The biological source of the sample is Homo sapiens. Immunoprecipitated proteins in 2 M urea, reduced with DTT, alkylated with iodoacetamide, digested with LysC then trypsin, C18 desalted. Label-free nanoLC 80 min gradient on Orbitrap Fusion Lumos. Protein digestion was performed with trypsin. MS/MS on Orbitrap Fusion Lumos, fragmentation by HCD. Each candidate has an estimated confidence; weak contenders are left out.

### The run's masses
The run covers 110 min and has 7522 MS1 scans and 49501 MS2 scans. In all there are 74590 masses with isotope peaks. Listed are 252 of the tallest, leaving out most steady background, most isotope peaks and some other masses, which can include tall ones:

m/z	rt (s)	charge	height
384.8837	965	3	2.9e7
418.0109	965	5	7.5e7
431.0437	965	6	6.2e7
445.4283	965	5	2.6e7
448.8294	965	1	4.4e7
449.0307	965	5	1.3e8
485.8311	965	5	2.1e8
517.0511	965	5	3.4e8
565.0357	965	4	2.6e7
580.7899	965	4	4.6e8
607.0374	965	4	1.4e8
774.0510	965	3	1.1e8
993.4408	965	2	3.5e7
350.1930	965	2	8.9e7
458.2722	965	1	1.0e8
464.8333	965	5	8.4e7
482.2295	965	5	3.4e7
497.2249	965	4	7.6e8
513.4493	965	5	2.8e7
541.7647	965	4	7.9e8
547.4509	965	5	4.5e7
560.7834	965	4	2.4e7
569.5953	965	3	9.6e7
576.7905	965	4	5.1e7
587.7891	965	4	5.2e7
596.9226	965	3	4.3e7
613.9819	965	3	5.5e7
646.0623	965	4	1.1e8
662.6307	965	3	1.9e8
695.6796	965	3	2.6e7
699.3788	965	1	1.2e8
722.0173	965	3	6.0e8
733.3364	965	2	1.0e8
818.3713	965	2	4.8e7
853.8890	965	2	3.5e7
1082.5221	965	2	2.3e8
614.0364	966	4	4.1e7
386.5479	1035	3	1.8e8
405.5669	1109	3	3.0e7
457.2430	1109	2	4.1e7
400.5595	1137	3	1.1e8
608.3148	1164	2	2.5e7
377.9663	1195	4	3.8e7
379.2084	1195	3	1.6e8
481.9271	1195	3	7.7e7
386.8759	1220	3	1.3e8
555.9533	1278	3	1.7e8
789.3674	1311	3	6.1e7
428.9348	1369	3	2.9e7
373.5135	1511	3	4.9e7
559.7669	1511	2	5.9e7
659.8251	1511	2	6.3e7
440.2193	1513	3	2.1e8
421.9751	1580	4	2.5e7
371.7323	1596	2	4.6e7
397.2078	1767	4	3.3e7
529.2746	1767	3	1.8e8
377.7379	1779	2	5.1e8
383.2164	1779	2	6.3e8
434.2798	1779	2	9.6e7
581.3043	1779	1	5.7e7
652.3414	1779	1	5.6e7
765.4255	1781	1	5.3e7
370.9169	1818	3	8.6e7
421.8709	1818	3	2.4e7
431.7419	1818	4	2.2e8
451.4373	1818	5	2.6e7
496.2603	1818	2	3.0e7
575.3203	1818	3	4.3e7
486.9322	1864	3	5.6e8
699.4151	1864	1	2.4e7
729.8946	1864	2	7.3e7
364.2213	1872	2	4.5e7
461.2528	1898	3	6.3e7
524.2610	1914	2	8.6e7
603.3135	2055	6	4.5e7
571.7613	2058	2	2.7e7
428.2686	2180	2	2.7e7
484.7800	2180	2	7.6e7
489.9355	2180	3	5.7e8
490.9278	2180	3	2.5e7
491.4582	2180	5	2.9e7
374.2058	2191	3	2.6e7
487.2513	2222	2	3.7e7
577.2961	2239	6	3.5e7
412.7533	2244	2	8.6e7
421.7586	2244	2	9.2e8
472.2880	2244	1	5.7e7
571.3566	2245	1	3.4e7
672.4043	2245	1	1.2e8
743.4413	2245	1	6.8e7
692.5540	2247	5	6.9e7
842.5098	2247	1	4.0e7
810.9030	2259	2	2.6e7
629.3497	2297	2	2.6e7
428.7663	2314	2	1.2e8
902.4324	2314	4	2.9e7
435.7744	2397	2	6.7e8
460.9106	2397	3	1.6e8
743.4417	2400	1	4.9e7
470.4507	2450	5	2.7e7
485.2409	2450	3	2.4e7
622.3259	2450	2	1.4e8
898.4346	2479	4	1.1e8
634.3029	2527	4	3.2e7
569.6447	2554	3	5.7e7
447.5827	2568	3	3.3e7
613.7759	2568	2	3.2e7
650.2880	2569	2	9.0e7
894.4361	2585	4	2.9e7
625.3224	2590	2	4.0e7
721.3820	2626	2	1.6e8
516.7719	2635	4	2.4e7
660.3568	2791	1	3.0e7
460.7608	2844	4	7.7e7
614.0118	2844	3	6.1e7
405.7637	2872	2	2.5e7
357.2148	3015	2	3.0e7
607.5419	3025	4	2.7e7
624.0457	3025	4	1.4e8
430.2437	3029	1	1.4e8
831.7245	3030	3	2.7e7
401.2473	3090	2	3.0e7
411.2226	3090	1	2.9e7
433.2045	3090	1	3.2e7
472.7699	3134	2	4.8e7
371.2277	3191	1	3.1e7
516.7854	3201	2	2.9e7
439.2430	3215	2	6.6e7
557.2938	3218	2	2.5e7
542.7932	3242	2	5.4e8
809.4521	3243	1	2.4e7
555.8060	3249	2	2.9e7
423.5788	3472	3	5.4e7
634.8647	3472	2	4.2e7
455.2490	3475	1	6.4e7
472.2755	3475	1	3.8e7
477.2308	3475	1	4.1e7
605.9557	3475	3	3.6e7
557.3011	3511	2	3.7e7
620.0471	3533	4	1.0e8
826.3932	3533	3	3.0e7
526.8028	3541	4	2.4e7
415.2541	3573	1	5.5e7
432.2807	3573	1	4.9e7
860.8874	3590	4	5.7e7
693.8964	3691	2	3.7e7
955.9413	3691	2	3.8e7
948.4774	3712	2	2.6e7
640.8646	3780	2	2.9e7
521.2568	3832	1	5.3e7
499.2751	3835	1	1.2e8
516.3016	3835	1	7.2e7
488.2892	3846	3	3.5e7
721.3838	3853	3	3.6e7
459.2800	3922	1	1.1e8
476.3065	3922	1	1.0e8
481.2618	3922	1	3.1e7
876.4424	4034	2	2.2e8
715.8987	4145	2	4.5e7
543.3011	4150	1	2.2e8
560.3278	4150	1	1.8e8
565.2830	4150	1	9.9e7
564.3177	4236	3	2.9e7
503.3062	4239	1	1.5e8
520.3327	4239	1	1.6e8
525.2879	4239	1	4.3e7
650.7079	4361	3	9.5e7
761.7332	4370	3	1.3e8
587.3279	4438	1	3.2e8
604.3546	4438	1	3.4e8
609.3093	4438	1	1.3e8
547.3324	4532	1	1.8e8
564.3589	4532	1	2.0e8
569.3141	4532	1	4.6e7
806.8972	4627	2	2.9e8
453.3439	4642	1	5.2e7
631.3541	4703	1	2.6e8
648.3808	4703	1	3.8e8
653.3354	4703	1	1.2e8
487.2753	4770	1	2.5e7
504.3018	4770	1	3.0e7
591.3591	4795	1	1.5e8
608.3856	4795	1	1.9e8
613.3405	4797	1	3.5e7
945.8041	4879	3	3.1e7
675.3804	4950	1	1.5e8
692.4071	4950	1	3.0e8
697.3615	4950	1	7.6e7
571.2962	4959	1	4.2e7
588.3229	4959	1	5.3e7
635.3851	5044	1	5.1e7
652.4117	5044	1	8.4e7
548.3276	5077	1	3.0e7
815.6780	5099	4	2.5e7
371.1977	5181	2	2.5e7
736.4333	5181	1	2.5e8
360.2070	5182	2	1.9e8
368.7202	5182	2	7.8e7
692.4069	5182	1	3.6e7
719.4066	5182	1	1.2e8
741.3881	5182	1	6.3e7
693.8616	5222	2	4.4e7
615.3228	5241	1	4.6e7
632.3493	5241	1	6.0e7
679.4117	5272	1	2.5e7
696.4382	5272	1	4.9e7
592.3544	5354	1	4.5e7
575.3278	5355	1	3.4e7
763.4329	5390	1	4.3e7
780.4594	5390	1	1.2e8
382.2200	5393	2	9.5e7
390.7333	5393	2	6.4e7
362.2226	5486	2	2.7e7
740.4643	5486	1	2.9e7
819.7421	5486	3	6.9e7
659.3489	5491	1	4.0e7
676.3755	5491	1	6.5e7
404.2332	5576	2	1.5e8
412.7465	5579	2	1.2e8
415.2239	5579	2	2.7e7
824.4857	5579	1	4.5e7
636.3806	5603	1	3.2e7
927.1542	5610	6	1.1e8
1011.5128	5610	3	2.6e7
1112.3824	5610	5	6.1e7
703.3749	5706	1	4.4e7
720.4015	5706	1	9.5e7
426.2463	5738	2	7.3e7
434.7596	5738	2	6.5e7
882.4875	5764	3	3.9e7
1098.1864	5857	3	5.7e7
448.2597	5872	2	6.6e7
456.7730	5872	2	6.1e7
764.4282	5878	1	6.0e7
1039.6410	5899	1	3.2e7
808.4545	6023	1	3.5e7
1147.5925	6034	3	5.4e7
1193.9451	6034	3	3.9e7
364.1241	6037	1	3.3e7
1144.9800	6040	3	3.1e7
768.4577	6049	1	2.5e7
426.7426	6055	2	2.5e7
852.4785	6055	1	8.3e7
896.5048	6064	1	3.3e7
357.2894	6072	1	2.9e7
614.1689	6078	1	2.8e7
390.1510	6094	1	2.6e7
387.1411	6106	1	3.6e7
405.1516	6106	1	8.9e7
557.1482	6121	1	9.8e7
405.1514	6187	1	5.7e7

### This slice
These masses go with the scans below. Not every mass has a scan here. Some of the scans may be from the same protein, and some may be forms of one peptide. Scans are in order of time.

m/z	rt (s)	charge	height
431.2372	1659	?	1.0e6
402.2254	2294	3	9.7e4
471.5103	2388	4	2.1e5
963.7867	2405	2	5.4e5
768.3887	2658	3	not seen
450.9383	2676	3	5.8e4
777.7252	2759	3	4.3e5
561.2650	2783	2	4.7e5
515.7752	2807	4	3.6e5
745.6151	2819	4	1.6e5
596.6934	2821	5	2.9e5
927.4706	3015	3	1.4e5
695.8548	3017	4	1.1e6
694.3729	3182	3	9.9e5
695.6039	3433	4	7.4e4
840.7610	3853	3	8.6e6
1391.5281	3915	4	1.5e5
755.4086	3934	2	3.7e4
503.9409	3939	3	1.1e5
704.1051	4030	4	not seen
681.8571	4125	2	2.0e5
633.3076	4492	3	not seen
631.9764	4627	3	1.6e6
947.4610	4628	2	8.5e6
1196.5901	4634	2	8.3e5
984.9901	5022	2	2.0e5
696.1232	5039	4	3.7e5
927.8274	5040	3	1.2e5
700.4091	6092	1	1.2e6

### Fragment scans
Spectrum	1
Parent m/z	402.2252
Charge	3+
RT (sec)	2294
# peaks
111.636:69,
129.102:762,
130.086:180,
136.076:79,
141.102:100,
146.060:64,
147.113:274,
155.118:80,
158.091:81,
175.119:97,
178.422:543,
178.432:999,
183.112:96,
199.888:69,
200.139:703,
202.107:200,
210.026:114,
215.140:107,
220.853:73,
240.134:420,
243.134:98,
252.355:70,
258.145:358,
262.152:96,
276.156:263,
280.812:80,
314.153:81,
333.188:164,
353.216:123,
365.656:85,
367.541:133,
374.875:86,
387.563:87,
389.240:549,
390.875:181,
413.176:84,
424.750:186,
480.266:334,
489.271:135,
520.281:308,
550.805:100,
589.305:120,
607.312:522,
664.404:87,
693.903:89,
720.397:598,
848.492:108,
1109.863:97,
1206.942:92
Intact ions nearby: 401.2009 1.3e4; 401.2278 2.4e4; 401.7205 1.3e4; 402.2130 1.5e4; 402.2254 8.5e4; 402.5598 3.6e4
Peak annotations:
y1+	147.11
y2+	276.16
y3+	389.24
y4+	520.28
y5+	607.31
y6+	720.40
y7+	848.49
y7++	424.75
y8++	489.27
y1-H2O+	129.10
y1-NH3+	130.09
y2-H2O+	258.15
y5-H2O+	589.31
y8-H2O++	480.27
a2+	200.14
internal IE-CO	215.14
internal IE	243.13
Interpretation: NIEKISMLEK [99%]

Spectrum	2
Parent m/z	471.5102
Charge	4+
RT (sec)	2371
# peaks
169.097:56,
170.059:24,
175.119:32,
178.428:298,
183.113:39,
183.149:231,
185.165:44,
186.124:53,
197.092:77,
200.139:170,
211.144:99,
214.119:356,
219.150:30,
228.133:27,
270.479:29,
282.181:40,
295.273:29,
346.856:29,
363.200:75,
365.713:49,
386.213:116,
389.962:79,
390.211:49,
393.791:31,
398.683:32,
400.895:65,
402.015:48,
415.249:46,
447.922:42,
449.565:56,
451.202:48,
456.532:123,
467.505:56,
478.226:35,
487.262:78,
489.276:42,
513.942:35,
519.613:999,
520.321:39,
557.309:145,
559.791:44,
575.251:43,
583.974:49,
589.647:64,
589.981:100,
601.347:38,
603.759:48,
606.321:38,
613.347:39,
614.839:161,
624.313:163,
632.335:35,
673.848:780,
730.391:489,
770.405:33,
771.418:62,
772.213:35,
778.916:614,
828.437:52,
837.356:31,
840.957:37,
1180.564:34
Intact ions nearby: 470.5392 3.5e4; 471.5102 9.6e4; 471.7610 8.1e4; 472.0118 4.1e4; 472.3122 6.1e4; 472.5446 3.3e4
Peak annotations:
y1+	175.12
y3+	363.20
y4+	478.23
y5+	606.32
y9++	559.79
y10++	624.31
y11++	673.85
y11+++	449.57
y12++	730.39
y12+++	487.26
y13++	778.92
y13+++	519.61
y13++++	389.96
y14+++	557.31
b2+	214.12
y13-NH3++	770.41
b2-NH3+	197.09
a2+	186.12
internal LP-CO	183.15
internal NL-CO	200.14
internal LP	211.14
internal NL	228.13
y13++++ isotope	390.21
Interpretation: VNLPIVERPVC(cam)KDSTR [99%]

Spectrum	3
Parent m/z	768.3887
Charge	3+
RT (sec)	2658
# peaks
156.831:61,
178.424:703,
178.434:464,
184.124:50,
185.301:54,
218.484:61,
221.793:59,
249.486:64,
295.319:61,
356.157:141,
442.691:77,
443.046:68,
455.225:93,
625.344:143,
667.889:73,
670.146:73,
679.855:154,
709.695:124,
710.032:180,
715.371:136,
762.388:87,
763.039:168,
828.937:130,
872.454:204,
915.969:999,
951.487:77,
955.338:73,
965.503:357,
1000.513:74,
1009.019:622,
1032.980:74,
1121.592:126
Peak annotations:
y6+	625.34
y11++	679.86
y12++	715.37
y14++	828.94
y15++	872.45
y16++	915.97
y17++	965.50
y18++	1009.02
y18-NH3++	1000.51
b4-H2O+	356.16
b5-H2O+	455.23
prec-H2O+++	762.39
Interpretation: ASQSVSSNLAWYQQKPGQAPR [90%]

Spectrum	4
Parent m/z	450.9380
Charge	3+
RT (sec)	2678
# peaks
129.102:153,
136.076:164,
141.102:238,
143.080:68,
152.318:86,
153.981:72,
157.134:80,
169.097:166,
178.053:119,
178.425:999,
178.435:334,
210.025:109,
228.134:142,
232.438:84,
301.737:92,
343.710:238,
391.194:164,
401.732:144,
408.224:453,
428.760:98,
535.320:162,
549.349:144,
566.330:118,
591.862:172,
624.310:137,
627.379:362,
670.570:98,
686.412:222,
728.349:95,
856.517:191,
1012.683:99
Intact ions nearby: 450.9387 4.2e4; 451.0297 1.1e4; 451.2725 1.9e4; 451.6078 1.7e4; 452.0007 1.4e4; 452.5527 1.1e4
Peak annotations:
y4+	549.35
y5+	686.41
y5++	343.71
y7+	856.52
y7++	428.76
y9++	535.32
y10++	591.86
y11++	627.38
b2+	169.10
b6+	566.33
b8++	401.73
y1-H2O+	129.10
a2+	141.10
Interpretation: PAINVAVHVFRK [99%]

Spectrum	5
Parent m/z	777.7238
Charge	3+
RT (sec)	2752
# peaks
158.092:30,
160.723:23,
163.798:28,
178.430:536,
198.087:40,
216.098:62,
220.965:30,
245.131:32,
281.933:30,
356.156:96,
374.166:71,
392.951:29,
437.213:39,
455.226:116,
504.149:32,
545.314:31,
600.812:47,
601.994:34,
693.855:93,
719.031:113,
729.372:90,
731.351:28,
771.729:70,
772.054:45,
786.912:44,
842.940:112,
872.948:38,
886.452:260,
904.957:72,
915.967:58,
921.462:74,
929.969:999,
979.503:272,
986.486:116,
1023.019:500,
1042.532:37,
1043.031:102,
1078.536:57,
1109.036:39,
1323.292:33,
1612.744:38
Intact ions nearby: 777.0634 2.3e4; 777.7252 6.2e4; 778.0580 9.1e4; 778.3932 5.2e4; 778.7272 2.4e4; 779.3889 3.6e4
Peak annotations: nothing assigned
Interpretation: none found

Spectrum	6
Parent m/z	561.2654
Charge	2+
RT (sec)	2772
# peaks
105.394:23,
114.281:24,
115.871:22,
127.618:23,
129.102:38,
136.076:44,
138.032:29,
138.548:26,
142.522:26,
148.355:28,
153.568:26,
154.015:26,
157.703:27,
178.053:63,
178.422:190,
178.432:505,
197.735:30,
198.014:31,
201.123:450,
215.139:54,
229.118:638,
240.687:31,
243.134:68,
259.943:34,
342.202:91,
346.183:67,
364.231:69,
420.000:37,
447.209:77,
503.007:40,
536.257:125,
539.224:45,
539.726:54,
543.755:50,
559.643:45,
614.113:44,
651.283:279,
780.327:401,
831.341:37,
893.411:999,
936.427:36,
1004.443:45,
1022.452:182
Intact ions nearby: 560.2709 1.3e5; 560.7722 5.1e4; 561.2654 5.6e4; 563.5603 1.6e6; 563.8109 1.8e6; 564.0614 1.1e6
Peak annotations:
y3+	346.18
y4+	536.26
y5+	651.28
y6+	780.33
y7+	893.41
y7++	447.21
y8+	1022.45
b2+	229.12
b3+	342.20
y8-H2O+	1004.44
a2+	201.12
internal EL-CO	215.14
internal EL	243.13
Interpretation: VELEDW(kyn)NGR [90%]

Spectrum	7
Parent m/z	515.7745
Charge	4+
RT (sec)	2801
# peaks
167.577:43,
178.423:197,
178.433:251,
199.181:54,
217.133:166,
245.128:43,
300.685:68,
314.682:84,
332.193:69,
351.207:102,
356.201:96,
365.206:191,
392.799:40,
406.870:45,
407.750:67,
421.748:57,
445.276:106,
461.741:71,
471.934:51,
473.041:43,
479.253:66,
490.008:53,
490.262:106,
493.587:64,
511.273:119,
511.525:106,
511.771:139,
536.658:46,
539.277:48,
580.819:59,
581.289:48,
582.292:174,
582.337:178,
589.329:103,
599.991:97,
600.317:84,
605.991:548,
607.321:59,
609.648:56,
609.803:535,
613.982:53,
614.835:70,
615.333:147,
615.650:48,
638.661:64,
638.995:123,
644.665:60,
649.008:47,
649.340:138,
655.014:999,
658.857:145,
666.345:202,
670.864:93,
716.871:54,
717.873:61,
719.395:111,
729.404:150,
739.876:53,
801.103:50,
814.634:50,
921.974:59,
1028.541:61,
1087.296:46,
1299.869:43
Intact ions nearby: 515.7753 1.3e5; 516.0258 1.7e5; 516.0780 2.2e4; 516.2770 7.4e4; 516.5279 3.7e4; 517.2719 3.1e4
Peak annotations:
y4+	332.19
y5+	445.28
y6+	582.34
y7+	719.40
y11++	581.29
y12++	609.80
y12+++	406.87
y13++	666.35
y14++	716.87
y17+++	605.99
y18+++	655.01
b2+	245.13
b5++	314.68
b6+	729.40
b6++	365.21
b7++	421.75
b9+	1028.54
b11++	607.32
b13++	739.88
b13+++	493.59
b14+++	539.28
b17++	921.97
b18+++	638.66
b6-H2O++	356.20
a2+	217.13
prec-H2O++++	511.27
prec-H2O++++ isotope	511.53
prec-H2O++++ 2nd isotope	511.77
b18+++ isotope	639.00
Interpretation: PFNRLTIGEGQQHHLGGAK [99%]

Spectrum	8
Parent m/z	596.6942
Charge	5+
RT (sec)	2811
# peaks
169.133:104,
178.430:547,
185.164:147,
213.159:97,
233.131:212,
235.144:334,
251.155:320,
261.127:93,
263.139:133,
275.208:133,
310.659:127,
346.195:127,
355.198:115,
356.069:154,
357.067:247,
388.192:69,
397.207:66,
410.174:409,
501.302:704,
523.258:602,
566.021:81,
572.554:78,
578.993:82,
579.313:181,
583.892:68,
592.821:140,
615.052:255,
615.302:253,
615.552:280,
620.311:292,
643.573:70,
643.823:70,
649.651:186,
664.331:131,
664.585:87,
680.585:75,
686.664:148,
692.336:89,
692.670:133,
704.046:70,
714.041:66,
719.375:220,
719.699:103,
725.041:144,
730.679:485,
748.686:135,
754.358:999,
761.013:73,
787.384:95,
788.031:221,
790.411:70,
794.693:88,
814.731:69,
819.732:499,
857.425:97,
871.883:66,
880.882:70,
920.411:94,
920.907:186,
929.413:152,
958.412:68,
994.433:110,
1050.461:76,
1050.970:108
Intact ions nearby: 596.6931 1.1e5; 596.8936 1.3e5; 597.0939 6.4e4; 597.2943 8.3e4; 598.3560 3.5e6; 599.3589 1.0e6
Peak annotations:
y2+	275.21
y4+	501.30
y4++	251.16
y16+++	649.65
y17+++	692.34
y18+++	730.68
y19+++	754.36
y20+++	787.38
y21+++	819.73
y22+++	857.43
b2+	263.14
b3+	410.17
b4+	523.26
b5+	620.31
b6+	719.38
b7+	790.41
a2+	235.14
prec-CH4SO^5	583.89
internal M(ox)L-CO	233.13
internal M(ox)L	261.13
internal PEK	355.20
y17+++ isotope	692.67
Interpretation: YVM(ox)LPVADQDQC(cam)IRHYEGSTVPEKK [90%]

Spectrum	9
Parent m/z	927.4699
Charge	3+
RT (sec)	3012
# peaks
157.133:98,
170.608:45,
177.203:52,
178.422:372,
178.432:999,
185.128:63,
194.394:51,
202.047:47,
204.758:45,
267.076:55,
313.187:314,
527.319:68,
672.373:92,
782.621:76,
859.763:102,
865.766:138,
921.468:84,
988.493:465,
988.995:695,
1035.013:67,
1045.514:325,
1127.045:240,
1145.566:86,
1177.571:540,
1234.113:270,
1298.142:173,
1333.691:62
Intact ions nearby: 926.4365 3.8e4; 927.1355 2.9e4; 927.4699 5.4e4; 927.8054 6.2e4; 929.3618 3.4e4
Peak annotations:
y18++	988.49
y19++	1045.51
y20++	1127.05
y21++	1177.57
y22++	1234.11
y23++	1298.14
y23+++	865.77
b2+	185.13
b3+	313.19
b5+	527.32
y21-CH4SO++	1145.57
b6-H2O+	672.37
a2+	157.13
prec-NH3+++	921.47
y18++ isotope	989.00
Interpretation: AIQLTYNPDESSKPNM(ox)IDAATLKSR with an M+1 precursor [85%]; or another sequence or form [15%]

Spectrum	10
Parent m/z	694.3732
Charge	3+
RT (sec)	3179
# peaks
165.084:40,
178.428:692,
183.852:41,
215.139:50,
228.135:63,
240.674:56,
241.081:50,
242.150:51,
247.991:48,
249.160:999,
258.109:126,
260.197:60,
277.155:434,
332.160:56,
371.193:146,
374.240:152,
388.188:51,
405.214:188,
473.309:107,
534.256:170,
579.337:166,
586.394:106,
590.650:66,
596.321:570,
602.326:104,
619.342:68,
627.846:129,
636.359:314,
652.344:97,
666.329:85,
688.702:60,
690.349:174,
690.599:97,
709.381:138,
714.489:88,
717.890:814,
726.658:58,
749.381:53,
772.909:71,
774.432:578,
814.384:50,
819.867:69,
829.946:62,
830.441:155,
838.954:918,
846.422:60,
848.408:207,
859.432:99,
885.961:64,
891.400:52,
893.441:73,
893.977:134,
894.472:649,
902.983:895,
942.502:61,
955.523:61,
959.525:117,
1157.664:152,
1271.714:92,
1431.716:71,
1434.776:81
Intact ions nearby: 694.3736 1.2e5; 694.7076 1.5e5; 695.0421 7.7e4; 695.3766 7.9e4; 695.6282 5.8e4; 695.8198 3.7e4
Peak annotations:
y2+	260.20
y3+	374.24
y4+	473.31
y5+	586.39
y6+	714.49
y10+	1157.66
y10++	579.34
y11+	1271.71
y11++	636.36
y12+	1434.78
y12++	717.89
y13++	774.43
y14++	838.95
y15++	902.98
y15+++	602.33
y16++	959.53
b2+	277.16
b3+	405.21
b4+	534.26
y11-NH3++	627.85
y12-NH3++	709.38
y14-H2O++	829.95
y14-NH3++	830.44
y15-H2O++	893.98
y15-NH3++	894.47
b3-NH3+	388.19
a2+	249.16
prec-NH3+++	688.70
internal NL	228.14
internal LQ	242.15
internal QE	258.11
internal LQE	371.19
Interpretation: YLQEIYNSNNQKIVNLK [99%]

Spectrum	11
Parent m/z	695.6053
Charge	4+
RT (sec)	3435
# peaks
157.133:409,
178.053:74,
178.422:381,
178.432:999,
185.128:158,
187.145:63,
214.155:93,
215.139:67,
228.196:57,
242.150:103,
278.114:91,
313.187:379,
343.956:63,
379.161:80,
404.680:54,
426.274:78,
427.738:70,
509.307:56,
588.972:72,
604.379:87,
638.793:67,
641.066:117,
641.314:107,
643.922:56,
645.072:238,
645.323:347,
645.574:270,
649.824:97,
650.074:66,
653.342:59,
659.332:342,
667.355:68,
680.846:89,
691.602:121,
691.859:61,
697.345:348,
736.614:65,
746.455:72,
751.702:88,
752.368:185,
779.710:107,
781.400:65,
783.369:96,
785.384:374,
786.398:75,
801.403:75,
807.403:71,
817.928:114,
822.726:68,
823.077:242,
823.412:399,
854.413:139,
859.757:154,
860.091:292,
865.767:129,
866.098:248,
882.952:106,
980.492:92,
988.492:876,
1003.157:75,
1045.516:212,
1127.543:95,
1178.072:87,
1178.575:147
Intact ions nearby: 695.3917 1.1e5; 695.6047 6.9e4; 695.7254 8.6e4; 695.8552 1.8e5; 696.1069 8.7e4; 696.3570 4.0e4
Peak annotations:
y5+	604.38
y7+	746.46
y15++	817.93
y18++	988.49
y18+++	659.33
y19++	1045.52
y19+++	697.35
y20+++	751.70
y21+++	785.38
y22+++	823.08
y23+++	865.77
b2+	185.13
b3+	313.19
b4+	426.27
b5-H2O+	509.31
b10-H2O+	1127.54
a2+	157.13
internal TYN	379.16
y22+++ isotope	823.41
y23+++ isotope	866.10
Interpretation: AIQLTYNPDESSKPNM(ox)IDAATLKSR [90%]

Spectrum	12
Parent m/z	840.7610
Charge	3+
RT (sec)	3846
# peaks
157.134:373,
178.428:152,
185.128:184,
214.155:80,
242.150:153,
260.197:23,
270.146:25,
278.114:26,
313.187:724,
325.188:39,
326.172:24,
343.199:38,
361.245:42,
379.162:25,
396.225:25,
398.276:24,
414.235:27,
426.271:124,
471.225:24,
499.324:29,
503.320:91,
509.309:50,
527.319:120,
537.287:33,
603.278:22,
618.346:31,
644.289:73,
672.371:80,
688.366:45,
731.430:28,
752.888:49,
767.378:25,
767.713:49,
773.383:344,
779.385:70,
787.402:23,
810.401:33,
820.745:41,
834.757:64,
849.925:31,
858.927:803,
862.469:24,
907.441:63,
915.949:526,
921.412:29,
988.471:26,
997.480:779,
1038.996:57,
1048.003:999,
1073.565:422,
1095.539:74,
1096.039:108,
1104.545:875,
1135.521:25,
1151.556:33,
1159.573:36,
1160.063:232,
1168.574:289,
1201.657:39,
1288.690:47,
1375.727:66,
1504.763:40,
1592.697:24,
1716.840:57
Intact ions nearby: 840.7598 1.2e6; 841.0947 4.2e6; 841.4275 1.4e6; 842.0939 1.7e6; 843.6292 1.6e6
Compared with scan 11, this peptide measures about 259.13 Da lighter. Shared peaks include scan 11's b2+, b3+ and b4+. Shifted by that mass, divided by the ion's charge: scan 11's y15++ to 688.37 (y13++ here), y18++ to 858.93 (y16++ here), y19++ to 915.95 (y17++ here), y23+++ to 779.39 (y21+++ here).
Peak annotations:
y2+	260.20
y3+	361.25
y5+	503.32
y6+	618.35
y7+	731.43
y8+	862.47
y10+	1073.57
y10++	537.29
y11+	1201.66
y12+	1288.69
y13+	1375.73
y13++	688.37
y14+	1504.76
y14++	752.89
y15++	810.40
y16+	1716.84
y16++	858.93
y17++	915.95
y18++	997.48
y19++	1048.00
y20++	1104.55
y21++	1168.57
y21+++	779.39
b2+	185.13
b3+	313.19
b4+	426.27
b5+	527.32
y16-H2O++	849.93
y17-NH3++	907.44
y18-H2O++	988.47
y19-H2O++	1039.00
y20-H2O++	1095.54
y20-NH3++	1096.04
y21-H2O++	1159.57
y21-NH3++	1160.06
b5-H2O+	509.31
b6-H2O+	672.37
b7-NH3+	787.40
a2+	157.13
a4+	398.28
a5+	499.32
prec-H2O+++	834.76
internal IQ-CO	214.16
internal IQ	242.15
internal YN	278.11
internal QLT-H2O	325.19
internal QLT	343.20
internal TYN	379.16
internal PDESSK	644.29
Interpretation: AIQLTYNPDESSKPNMIDAATLK [99%]

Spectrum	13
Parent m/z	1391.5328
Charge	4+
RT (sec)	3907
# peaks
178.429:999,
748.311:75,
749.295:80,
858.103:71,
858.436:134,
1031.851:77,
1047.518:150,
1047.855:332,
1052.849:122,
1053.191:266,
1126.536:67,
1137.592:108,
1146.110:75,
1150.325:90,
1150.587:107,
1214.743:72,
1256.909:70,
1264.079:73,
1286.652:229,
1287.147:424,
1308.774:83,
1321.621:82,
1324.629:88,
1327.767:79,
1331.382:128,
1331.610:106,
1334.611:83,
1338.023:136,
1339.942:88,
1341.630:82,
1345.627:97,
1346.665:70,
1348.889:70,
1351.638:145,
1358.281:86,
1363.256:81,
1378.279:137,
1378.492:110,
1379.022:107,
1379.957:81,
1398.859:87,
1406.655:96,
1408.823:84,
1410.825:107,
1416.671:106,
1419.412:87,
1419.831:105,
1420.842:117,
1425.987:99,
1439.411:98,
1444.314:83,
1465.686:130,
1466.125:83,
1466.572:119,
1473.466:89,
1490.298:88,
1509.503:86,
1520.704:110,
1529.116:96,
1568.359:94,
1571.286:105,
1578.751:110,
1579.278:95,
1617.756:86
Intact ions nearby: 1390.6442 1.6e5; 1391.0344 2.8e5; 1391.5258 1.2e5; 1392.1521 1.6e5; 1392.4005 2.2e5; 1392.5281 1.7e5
Peak annotations: nothing assigned
Interpretation: none found

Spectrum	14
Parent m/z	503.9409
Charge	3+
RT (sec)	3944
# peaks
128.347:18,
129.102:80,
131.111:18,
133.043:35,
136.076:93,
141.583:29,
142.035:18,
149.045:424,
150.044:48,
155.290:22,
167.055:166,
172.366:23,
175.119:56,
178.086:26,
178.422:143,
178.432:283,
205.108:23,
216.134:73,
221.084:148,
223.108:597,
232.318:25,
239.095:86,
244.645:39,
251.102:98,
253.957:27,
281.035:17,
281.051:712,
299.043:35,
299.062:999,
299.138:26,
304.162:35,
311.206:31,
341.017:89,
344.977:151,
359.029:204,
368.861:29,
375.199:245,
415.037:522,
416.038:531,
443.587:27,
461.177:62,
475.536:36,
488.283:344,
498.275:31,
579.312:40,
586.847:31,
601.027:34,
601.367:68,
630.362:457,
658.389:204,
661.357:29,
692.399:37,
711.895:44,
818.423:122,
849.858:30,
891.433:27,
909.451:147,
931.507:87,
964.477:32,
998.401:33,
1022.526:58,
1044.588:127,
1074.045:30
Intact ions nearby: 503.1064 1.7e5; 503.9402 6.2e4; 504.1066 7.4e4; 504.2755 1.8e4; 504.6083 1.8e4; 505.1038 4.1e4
Peak annotations:
y1+	175.12
y2+	304.16
y3+	375.20
y4+	488.28
y4++	244.65
y5+	601.37
y6+	658.39
y7+	818.42
y8+	931.51
y9+	1044.59
y10++	586.85
y11++	630.36
y12++	711.90
b2+	251.10
b5+	579.31
b6+	692.40
b8+	909.45
b9+	1022.53
b8-H2O+	891.43
a2+	223.11
C(cam) immonium	133.04
Y immonium	136.08
Interpretation: SYSKLLC(cam)GLLAER [99%]

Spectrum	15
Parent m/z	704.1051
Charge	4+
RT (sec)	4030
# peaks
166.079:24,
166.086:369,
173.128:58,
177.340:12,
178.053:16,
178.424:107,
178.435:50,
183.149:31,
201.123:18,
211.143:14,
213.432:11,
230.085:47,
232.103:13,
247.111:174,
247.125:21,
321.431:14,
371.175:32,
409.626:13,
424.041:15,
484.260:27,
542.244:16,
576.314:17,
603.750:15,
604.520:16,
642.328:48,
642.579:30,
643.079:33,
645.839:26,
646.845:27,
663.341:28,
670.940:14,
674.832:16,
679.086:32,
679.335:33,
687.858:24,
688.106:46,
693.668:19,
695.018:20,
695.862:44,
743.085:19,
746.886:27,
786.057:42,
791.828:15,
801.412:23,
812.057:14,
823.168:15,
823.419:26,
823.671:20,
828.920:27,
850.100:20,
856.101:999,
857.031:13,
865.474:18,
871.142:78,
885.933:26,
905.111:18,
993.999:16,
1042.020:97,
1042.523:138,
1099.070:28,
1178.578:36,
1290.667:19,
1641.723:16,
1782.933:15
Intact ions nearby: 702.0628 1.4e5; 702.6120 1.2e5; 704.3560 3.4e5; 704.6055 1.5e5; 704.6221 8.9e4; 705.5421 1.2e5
Peak annotations:
y12++	646.85
y14++	746.89
y16++	885.93
y19++	1042.02
y19+++	695.02
y21++	1178.58
y21+++	786.06
y23+++	856.10
y23++++	642.33
y24+++	905.11
y24++++	679.09
b2+	247.11
prec-CH4SO++++	687.86
internal PI-CO	183.15
internal PI	211.14
internal PIC(cam)	371.18
internal PIC(cam)L	484.26
y23++++ isotope	642.58
y24++++ isotope	679.34
prec-CH4SO++++ isotope	688.11
y19++ isotope	1042.52
Interpretation: VM(ox)PIC(cam)LPSKDYAEVGRVGYVSGWGR with an M+1 precursor [90%]

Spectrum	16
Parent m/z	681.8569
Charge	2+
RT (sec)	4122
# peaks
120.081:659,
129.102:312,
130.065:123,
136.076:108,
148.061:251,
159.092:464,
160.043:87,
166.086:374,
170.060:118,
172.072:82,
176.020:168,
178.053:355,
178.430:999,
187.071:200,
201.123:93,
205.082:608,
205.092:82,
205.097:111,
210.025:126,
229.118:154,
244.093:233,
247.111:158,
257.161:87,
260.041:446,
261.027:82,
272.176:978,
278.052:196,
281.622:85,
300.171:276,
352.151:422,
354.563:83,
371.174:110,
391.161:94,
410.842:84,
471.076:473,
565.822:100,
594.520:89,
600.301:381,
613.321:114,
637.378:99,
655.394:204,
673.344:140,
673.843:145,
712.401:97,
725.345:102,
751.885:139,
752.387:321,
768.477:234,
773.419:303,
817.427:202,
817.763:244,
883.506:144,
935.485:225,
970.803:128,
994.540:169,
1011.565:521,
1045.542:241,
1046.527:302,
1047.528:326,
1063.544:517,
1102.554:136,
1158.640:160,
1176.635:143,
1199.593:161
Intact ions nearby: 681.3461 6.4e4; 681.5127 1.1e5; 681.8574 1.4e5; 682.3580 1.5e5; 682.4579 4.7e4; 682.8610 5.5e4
Peak annotations:
y1+	148.06
y2+	205.08
y3+	352.15
y8+	935.49
y9+	1063.54
y10+	1176.64
b2+	300.17
b5+	655.39
b6+	768.48
b7+	883.51
b8+	1011.57
b9+	1158.64
y2-H2O+	187.07
y9-H2O+	1045.54
y9-NH3+	1046.53
b5-H2O+	637.38
b8-NH3+	994.54
a2+	272.18
prec-NH3++	673.34
internal ID-CO	201.12
internal FG	205.10
internal ID	229.12
internal DQ	244.09
internal QK	257.16
internal DQF	391.16
F immonium	120.08
W immonium	159.09
prec-NH3++ isotope	673.84
y9-NH3+ isotope	1047.53
Interpretation: WIQKVIDQFGE [99%]

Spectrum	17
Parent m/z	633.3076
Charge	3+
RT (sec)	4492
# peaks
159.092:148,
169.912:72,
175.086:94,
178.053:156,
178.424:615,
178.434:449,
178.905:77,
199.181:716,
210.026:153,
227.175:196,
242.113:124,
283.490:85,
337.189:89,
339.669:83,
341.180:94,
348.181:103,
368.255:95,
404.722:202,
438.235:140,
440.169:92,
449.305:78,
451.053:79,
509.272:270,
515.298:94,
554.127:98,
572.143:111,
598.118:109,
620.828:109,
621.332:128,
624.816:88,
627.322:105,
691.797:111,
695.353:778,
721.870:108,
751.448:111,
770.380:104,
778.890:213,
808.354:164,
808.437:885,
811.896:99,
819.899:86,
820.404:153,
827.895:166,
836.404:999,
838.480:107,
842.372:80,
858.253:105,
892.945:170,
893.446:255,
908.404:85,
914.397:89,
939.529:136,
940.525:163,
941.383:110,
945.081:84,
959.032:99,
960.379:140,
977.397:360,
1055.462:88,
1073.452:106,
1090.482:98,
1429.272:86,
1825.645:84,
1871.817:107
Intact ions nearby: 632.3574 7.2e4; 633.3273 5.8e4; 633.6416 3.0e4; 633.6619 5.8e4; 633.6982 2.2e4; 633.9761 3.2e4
Peak annotations:
y2+	337.19
y3+	438.24
y4+	509.27
y5+	695.35
y5++	348.18
y6+	808.44
y6++	404.72
y14++	819.90
b10+	977.40
b11+	1090.48
y5-NH3++	339.67
b3-H2O+	242.11
b10-NH3+	960.38
b11-NH3+	1073.45
W immonium	159.09
y14++ isotope	820.40
Interpretation: ASTPNGYDNGIIWATW(kyn)K [35%]; or another sequence or form [65%]

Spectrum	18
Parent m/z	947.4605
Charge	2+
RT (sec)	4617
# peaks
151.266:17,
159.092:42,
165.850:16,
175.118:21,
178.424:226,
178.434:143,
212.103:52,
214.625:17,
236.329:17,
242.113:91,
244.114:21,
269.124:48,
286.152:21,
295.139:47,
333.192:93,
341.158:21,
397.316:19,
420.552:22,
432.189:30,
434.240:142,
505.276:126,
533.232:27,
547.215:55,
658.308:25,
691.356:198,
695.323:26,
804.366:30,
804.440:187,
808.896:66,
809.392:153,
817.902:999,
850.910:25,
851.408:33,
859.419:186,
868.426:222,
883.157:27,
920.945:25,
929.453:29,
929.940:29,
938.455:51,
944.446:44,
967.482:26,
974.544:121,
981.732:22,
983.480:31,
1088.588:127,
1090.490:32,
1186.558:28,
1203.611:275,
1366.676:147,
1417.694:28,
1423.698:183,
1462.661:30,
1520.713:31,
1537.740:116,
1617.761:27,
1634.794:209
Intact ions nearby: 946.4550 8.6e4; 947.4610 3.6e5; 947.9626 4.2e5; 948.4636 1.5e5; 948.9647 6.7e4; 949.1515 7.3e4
Peak annotations:
y2+	333.19
y3+	434.24
y4+	505.28
y5+	691.36
y6+	804.44
y8+	974.54
y9+	1088.59
y10+	1203.61
y11+	1366.68
y12+	1423.70
y13+	1537.74
y14+	1634.79
y14++	817.90
y15++	868.43
y13-NH3+	1520.71
y14-NH3+	1617.76
y14-H2O++	808.90
y14-NH3++	809.39
y15-H2O++	859.42
b3-H2O+	242.11
prec-H2O++	938.46
internal PN	212.10
internal PNG	269.12
internal PNGY	432.19
internal PNGYD	547.22
W immonium	159.09
Interpretation: ASTPNGYDNGIIWATWK [99%]

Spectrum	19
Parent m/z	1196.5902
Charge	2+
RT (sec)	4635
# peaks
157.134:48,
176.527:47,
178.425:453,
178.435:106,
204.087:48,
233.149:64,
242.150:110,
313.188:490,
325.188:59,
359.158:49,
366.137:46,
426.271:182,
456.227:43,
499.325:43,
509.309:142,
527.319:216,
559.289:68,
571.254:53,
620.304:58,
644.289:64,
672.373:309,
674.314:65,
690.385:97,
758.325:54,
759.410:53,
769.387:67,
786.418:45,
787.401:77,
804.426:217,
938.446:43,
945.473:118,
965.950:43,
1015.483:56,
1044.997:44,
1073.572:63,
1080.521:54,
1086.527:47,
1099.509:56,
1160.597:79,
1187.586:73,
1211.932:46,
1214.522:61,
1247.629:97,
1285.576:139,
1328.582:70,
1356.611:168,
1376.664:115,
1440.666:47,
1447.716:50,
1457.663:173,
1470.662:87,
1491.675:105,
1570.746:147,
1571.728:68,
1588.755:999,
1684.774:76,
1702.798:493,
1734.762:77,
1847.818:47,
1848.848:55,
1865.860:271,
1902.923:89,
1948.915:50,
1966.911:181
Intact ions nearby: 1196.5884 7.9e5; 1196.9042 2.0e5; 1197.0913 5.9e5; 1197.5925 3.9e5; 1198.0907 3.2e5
Compared with scan 12, this peptide measures about 128.10 Da lighter. Shared peaks include that scan's b3+, b4+ and b5+. Shifted by that mass: that scan's y3+ to 233.15 (y2+ here), y10+ to 945.47 (y9+ here), y11+ to 1073.57 (y10+ here), y12+ to 1160.60 (y11+ here), y13+ to 1247.63 (y12+ here).
Peak annotations:
y2+	233.15
y9+	945.47
y10+	1073.57
y11+	1160.60
y12+	1247.63
y13+	1376.66
y15+	1588.76
y16+	1702.80
y17+	1865.86
y18+	1966.91
b3+	313.19
b4+	426.27
b5+	527.32
b6+	690.39
b7+	804.43
b13+	1447.72
b17+	1902.92
b19++	1045.00
b20++	1080.52
y15-H2O+	1570.75
y15-NH3+	1571.73
y16-H2O+	1684.77
y17-NH3+	1848.85
y18-H2O+	1948.92
b5-H2O+	509.31
b6-H2O+	672.37
b7-H2O+	786.42
b7-NH3+	787.40
a2+	157.13
a5+	499.33
prec-H2O++	1187.59
internal IQ	242.15
internal DAAT	359.16
internal PNMI	456.23
internal PNMID	571.25
internal PDESSK	644.29
Interpretation: AIQLTYNPDESSKPNMIDAATL [99%]

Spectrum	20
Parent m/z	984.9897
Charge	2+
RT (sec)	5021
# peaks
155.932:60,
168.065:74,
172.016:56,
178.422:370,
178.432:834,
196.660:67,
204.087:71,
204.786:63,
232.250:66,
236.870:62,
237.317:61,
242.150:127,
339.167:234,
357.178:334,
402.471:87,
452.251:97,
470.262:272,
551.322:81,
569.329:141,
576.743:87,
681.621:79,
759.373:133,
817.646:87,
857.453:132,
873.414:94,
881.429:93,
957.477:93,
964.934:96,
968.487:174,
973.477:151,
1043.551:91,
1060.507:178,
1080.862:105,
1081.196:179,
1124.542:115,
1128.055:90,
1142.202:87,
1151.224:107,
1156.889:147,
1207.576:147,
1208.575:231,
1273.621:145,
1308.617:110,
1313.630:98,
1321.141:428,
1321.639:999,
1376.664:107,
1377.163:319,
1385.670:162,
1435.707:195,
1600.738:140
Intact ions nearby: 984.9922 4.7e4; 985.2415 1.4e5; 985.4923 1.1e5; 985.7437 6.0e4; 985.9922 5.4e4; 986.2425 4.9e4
Peak annotations:
y10+	1273.62
b3+	357.18
b3-H2O+	339.17
Interpretation: Q(deam)NLEPLFDSYTSELRR [35%]; or another sequence or form [65%]

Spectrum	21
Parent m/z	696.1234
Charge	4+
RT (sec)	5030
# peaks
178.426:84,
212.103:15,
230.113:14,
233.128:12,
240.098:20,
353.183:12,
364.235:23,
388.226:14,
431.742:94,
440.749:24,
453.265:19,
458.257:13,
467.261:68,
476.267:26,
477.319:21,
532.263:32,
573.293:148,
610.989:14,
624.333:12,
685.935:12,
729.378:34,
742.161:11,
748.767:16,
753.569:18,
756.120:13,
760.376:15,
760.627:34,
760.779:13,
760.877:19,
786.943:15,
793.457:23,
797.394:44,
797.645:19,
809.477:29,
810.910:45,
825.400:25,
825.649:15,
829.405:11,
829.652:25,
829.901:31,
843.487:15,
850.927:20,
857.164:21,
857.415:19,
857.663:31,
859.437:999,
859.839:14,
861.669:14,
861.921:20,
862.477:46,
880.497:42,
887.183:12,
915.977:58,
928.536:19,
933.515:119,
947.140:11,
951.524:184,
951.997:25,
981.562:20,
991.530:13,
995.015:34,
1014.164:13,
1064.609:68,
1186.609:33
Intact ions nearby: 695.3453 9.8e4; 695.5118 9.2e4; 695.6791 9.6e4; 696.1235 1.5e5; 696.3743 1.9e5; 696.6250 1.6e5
Peak annotations:
y4+	532.26
y12++	729.38
y13++	810.91
y14++	859.44
y14+++	573.29
y15++	915.98
y15+++	610.99
y17++	995.02
b3+	364.24
b4+	477.32
b7+	793.46
b8+	880.50
b8++	440.75
b9+	951.52
b9++	476.27
b10+	1064.61
y14-NH3++	850.93
b7-H2O++	388.23
b8-H2O+	862.48
b8-H2O++	431.74
b9-H2O+	933.52
b9-H2O++	467.26
internal TQ-H2O	212.10
internal TQ	230.11
Interpretation: IHLISTQSAIPYALRVELEDWNGR [90%]

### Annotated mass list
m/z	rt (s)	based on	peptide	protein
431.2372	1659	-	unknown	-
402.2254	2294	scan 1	NIEKISMLEK	F2
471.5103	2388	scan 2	VNLPIVERPVC(cam)KDSTR	F2
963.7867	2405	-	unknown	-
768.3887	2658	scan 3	ASQSVSSNLAWYQQKPGQAPR	IGKV3D-15 (or a close relative)
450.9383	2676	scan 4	PAINVAVHVFRK	TTR
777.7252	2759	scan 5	unknown	-
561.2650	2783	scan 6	VELEDW(kyn)NGR	FGG
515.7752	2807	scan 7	PFNRLTIGEGQQHHLGGAK	FGG
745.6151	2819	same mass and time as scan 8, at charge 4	YVM(ox)LPVADQDQC(cam)IRHYEGSTVPEKK	HP
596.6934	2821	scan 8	YVM(ox)LPVADQDQC(cam)IRHYEGSTVPEKK	HP
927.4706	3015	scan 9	AIQLTYNPDESSKPNM(ox)IDAATLKSR with an M+1 precursor	FGG
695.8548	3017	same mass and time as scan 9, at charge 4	AIQLTYNPDESSKPNM(ox)IDAATLKSR with an M+1 precursor	FGG
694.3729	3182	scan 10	YLQEIYNSNNQKIVNLK	FGG
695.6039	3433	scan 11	AIQLTYNPDESSKPNM(ox)IDAATLKSR	FGG
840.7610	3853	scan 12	AIQLTYNPDESSKPNMIDAATLK	FGG
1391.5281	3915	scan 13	unknown	-
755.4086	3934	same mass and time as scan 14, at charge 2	SYSKLLC(cam)GLLAER	MIF
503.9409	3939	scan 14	SYSKLLC(cam)GLLAER	MIF
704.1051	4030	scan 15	VM(ox)PIC(cam)LPSKDYAEVGRVGYVSGWGR with an M+1 precursor	HP
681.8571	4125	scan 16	WIQKVIDQFGE	F2
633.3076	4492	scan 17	ASTPNGYDNGIIWATW(kyn)K (only a guess)	FGG, if the peptide is right
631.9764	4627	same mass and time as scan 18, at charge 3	ASTPNGYDNGIIWATWK	FGG
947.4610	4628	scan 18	ASTPNGYDNGIIWATWK	FGG
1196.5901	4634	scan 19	AIQLTYNPDESSKPNMIDAATL	FGG
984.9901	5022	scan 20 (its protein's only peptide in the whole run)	Q(deam)NLEPLFDSYTSELRR (only a guess)	KRT75 (or a close relative), a contaminant, if the peptide is right (rests on one peptide)
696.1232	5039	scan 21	IHLISTQSAIPYALRVELEDWNGR	FGG
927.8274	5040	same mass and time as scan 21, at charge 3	IHLISTQSAIPYALRVELEDWNGR	FGG
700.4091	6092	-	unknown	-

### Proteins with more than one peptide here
- Scans 1, 2 and 16: 3 peptides of Prothrombin (F2, P00734). These scans cover residues 437-446, 526-541 and 612-622 of its 622 residues.
- Scans 6, 7, 9, 10, 11, 12, 18, 19 and 21: 8 peptides of Fibrinogen gamma chain (FGG, P02679). These scans cover residues 89-113, 135-151, 259-282, 383-399 and 414-432 of its 453 residues. Scan 17 may belong here too.
- Scans 8 and 15: 2 peptides of Haptoglobin (HP, P00738). These scans cover residues 262-286 and 298-322 of its 406 residues.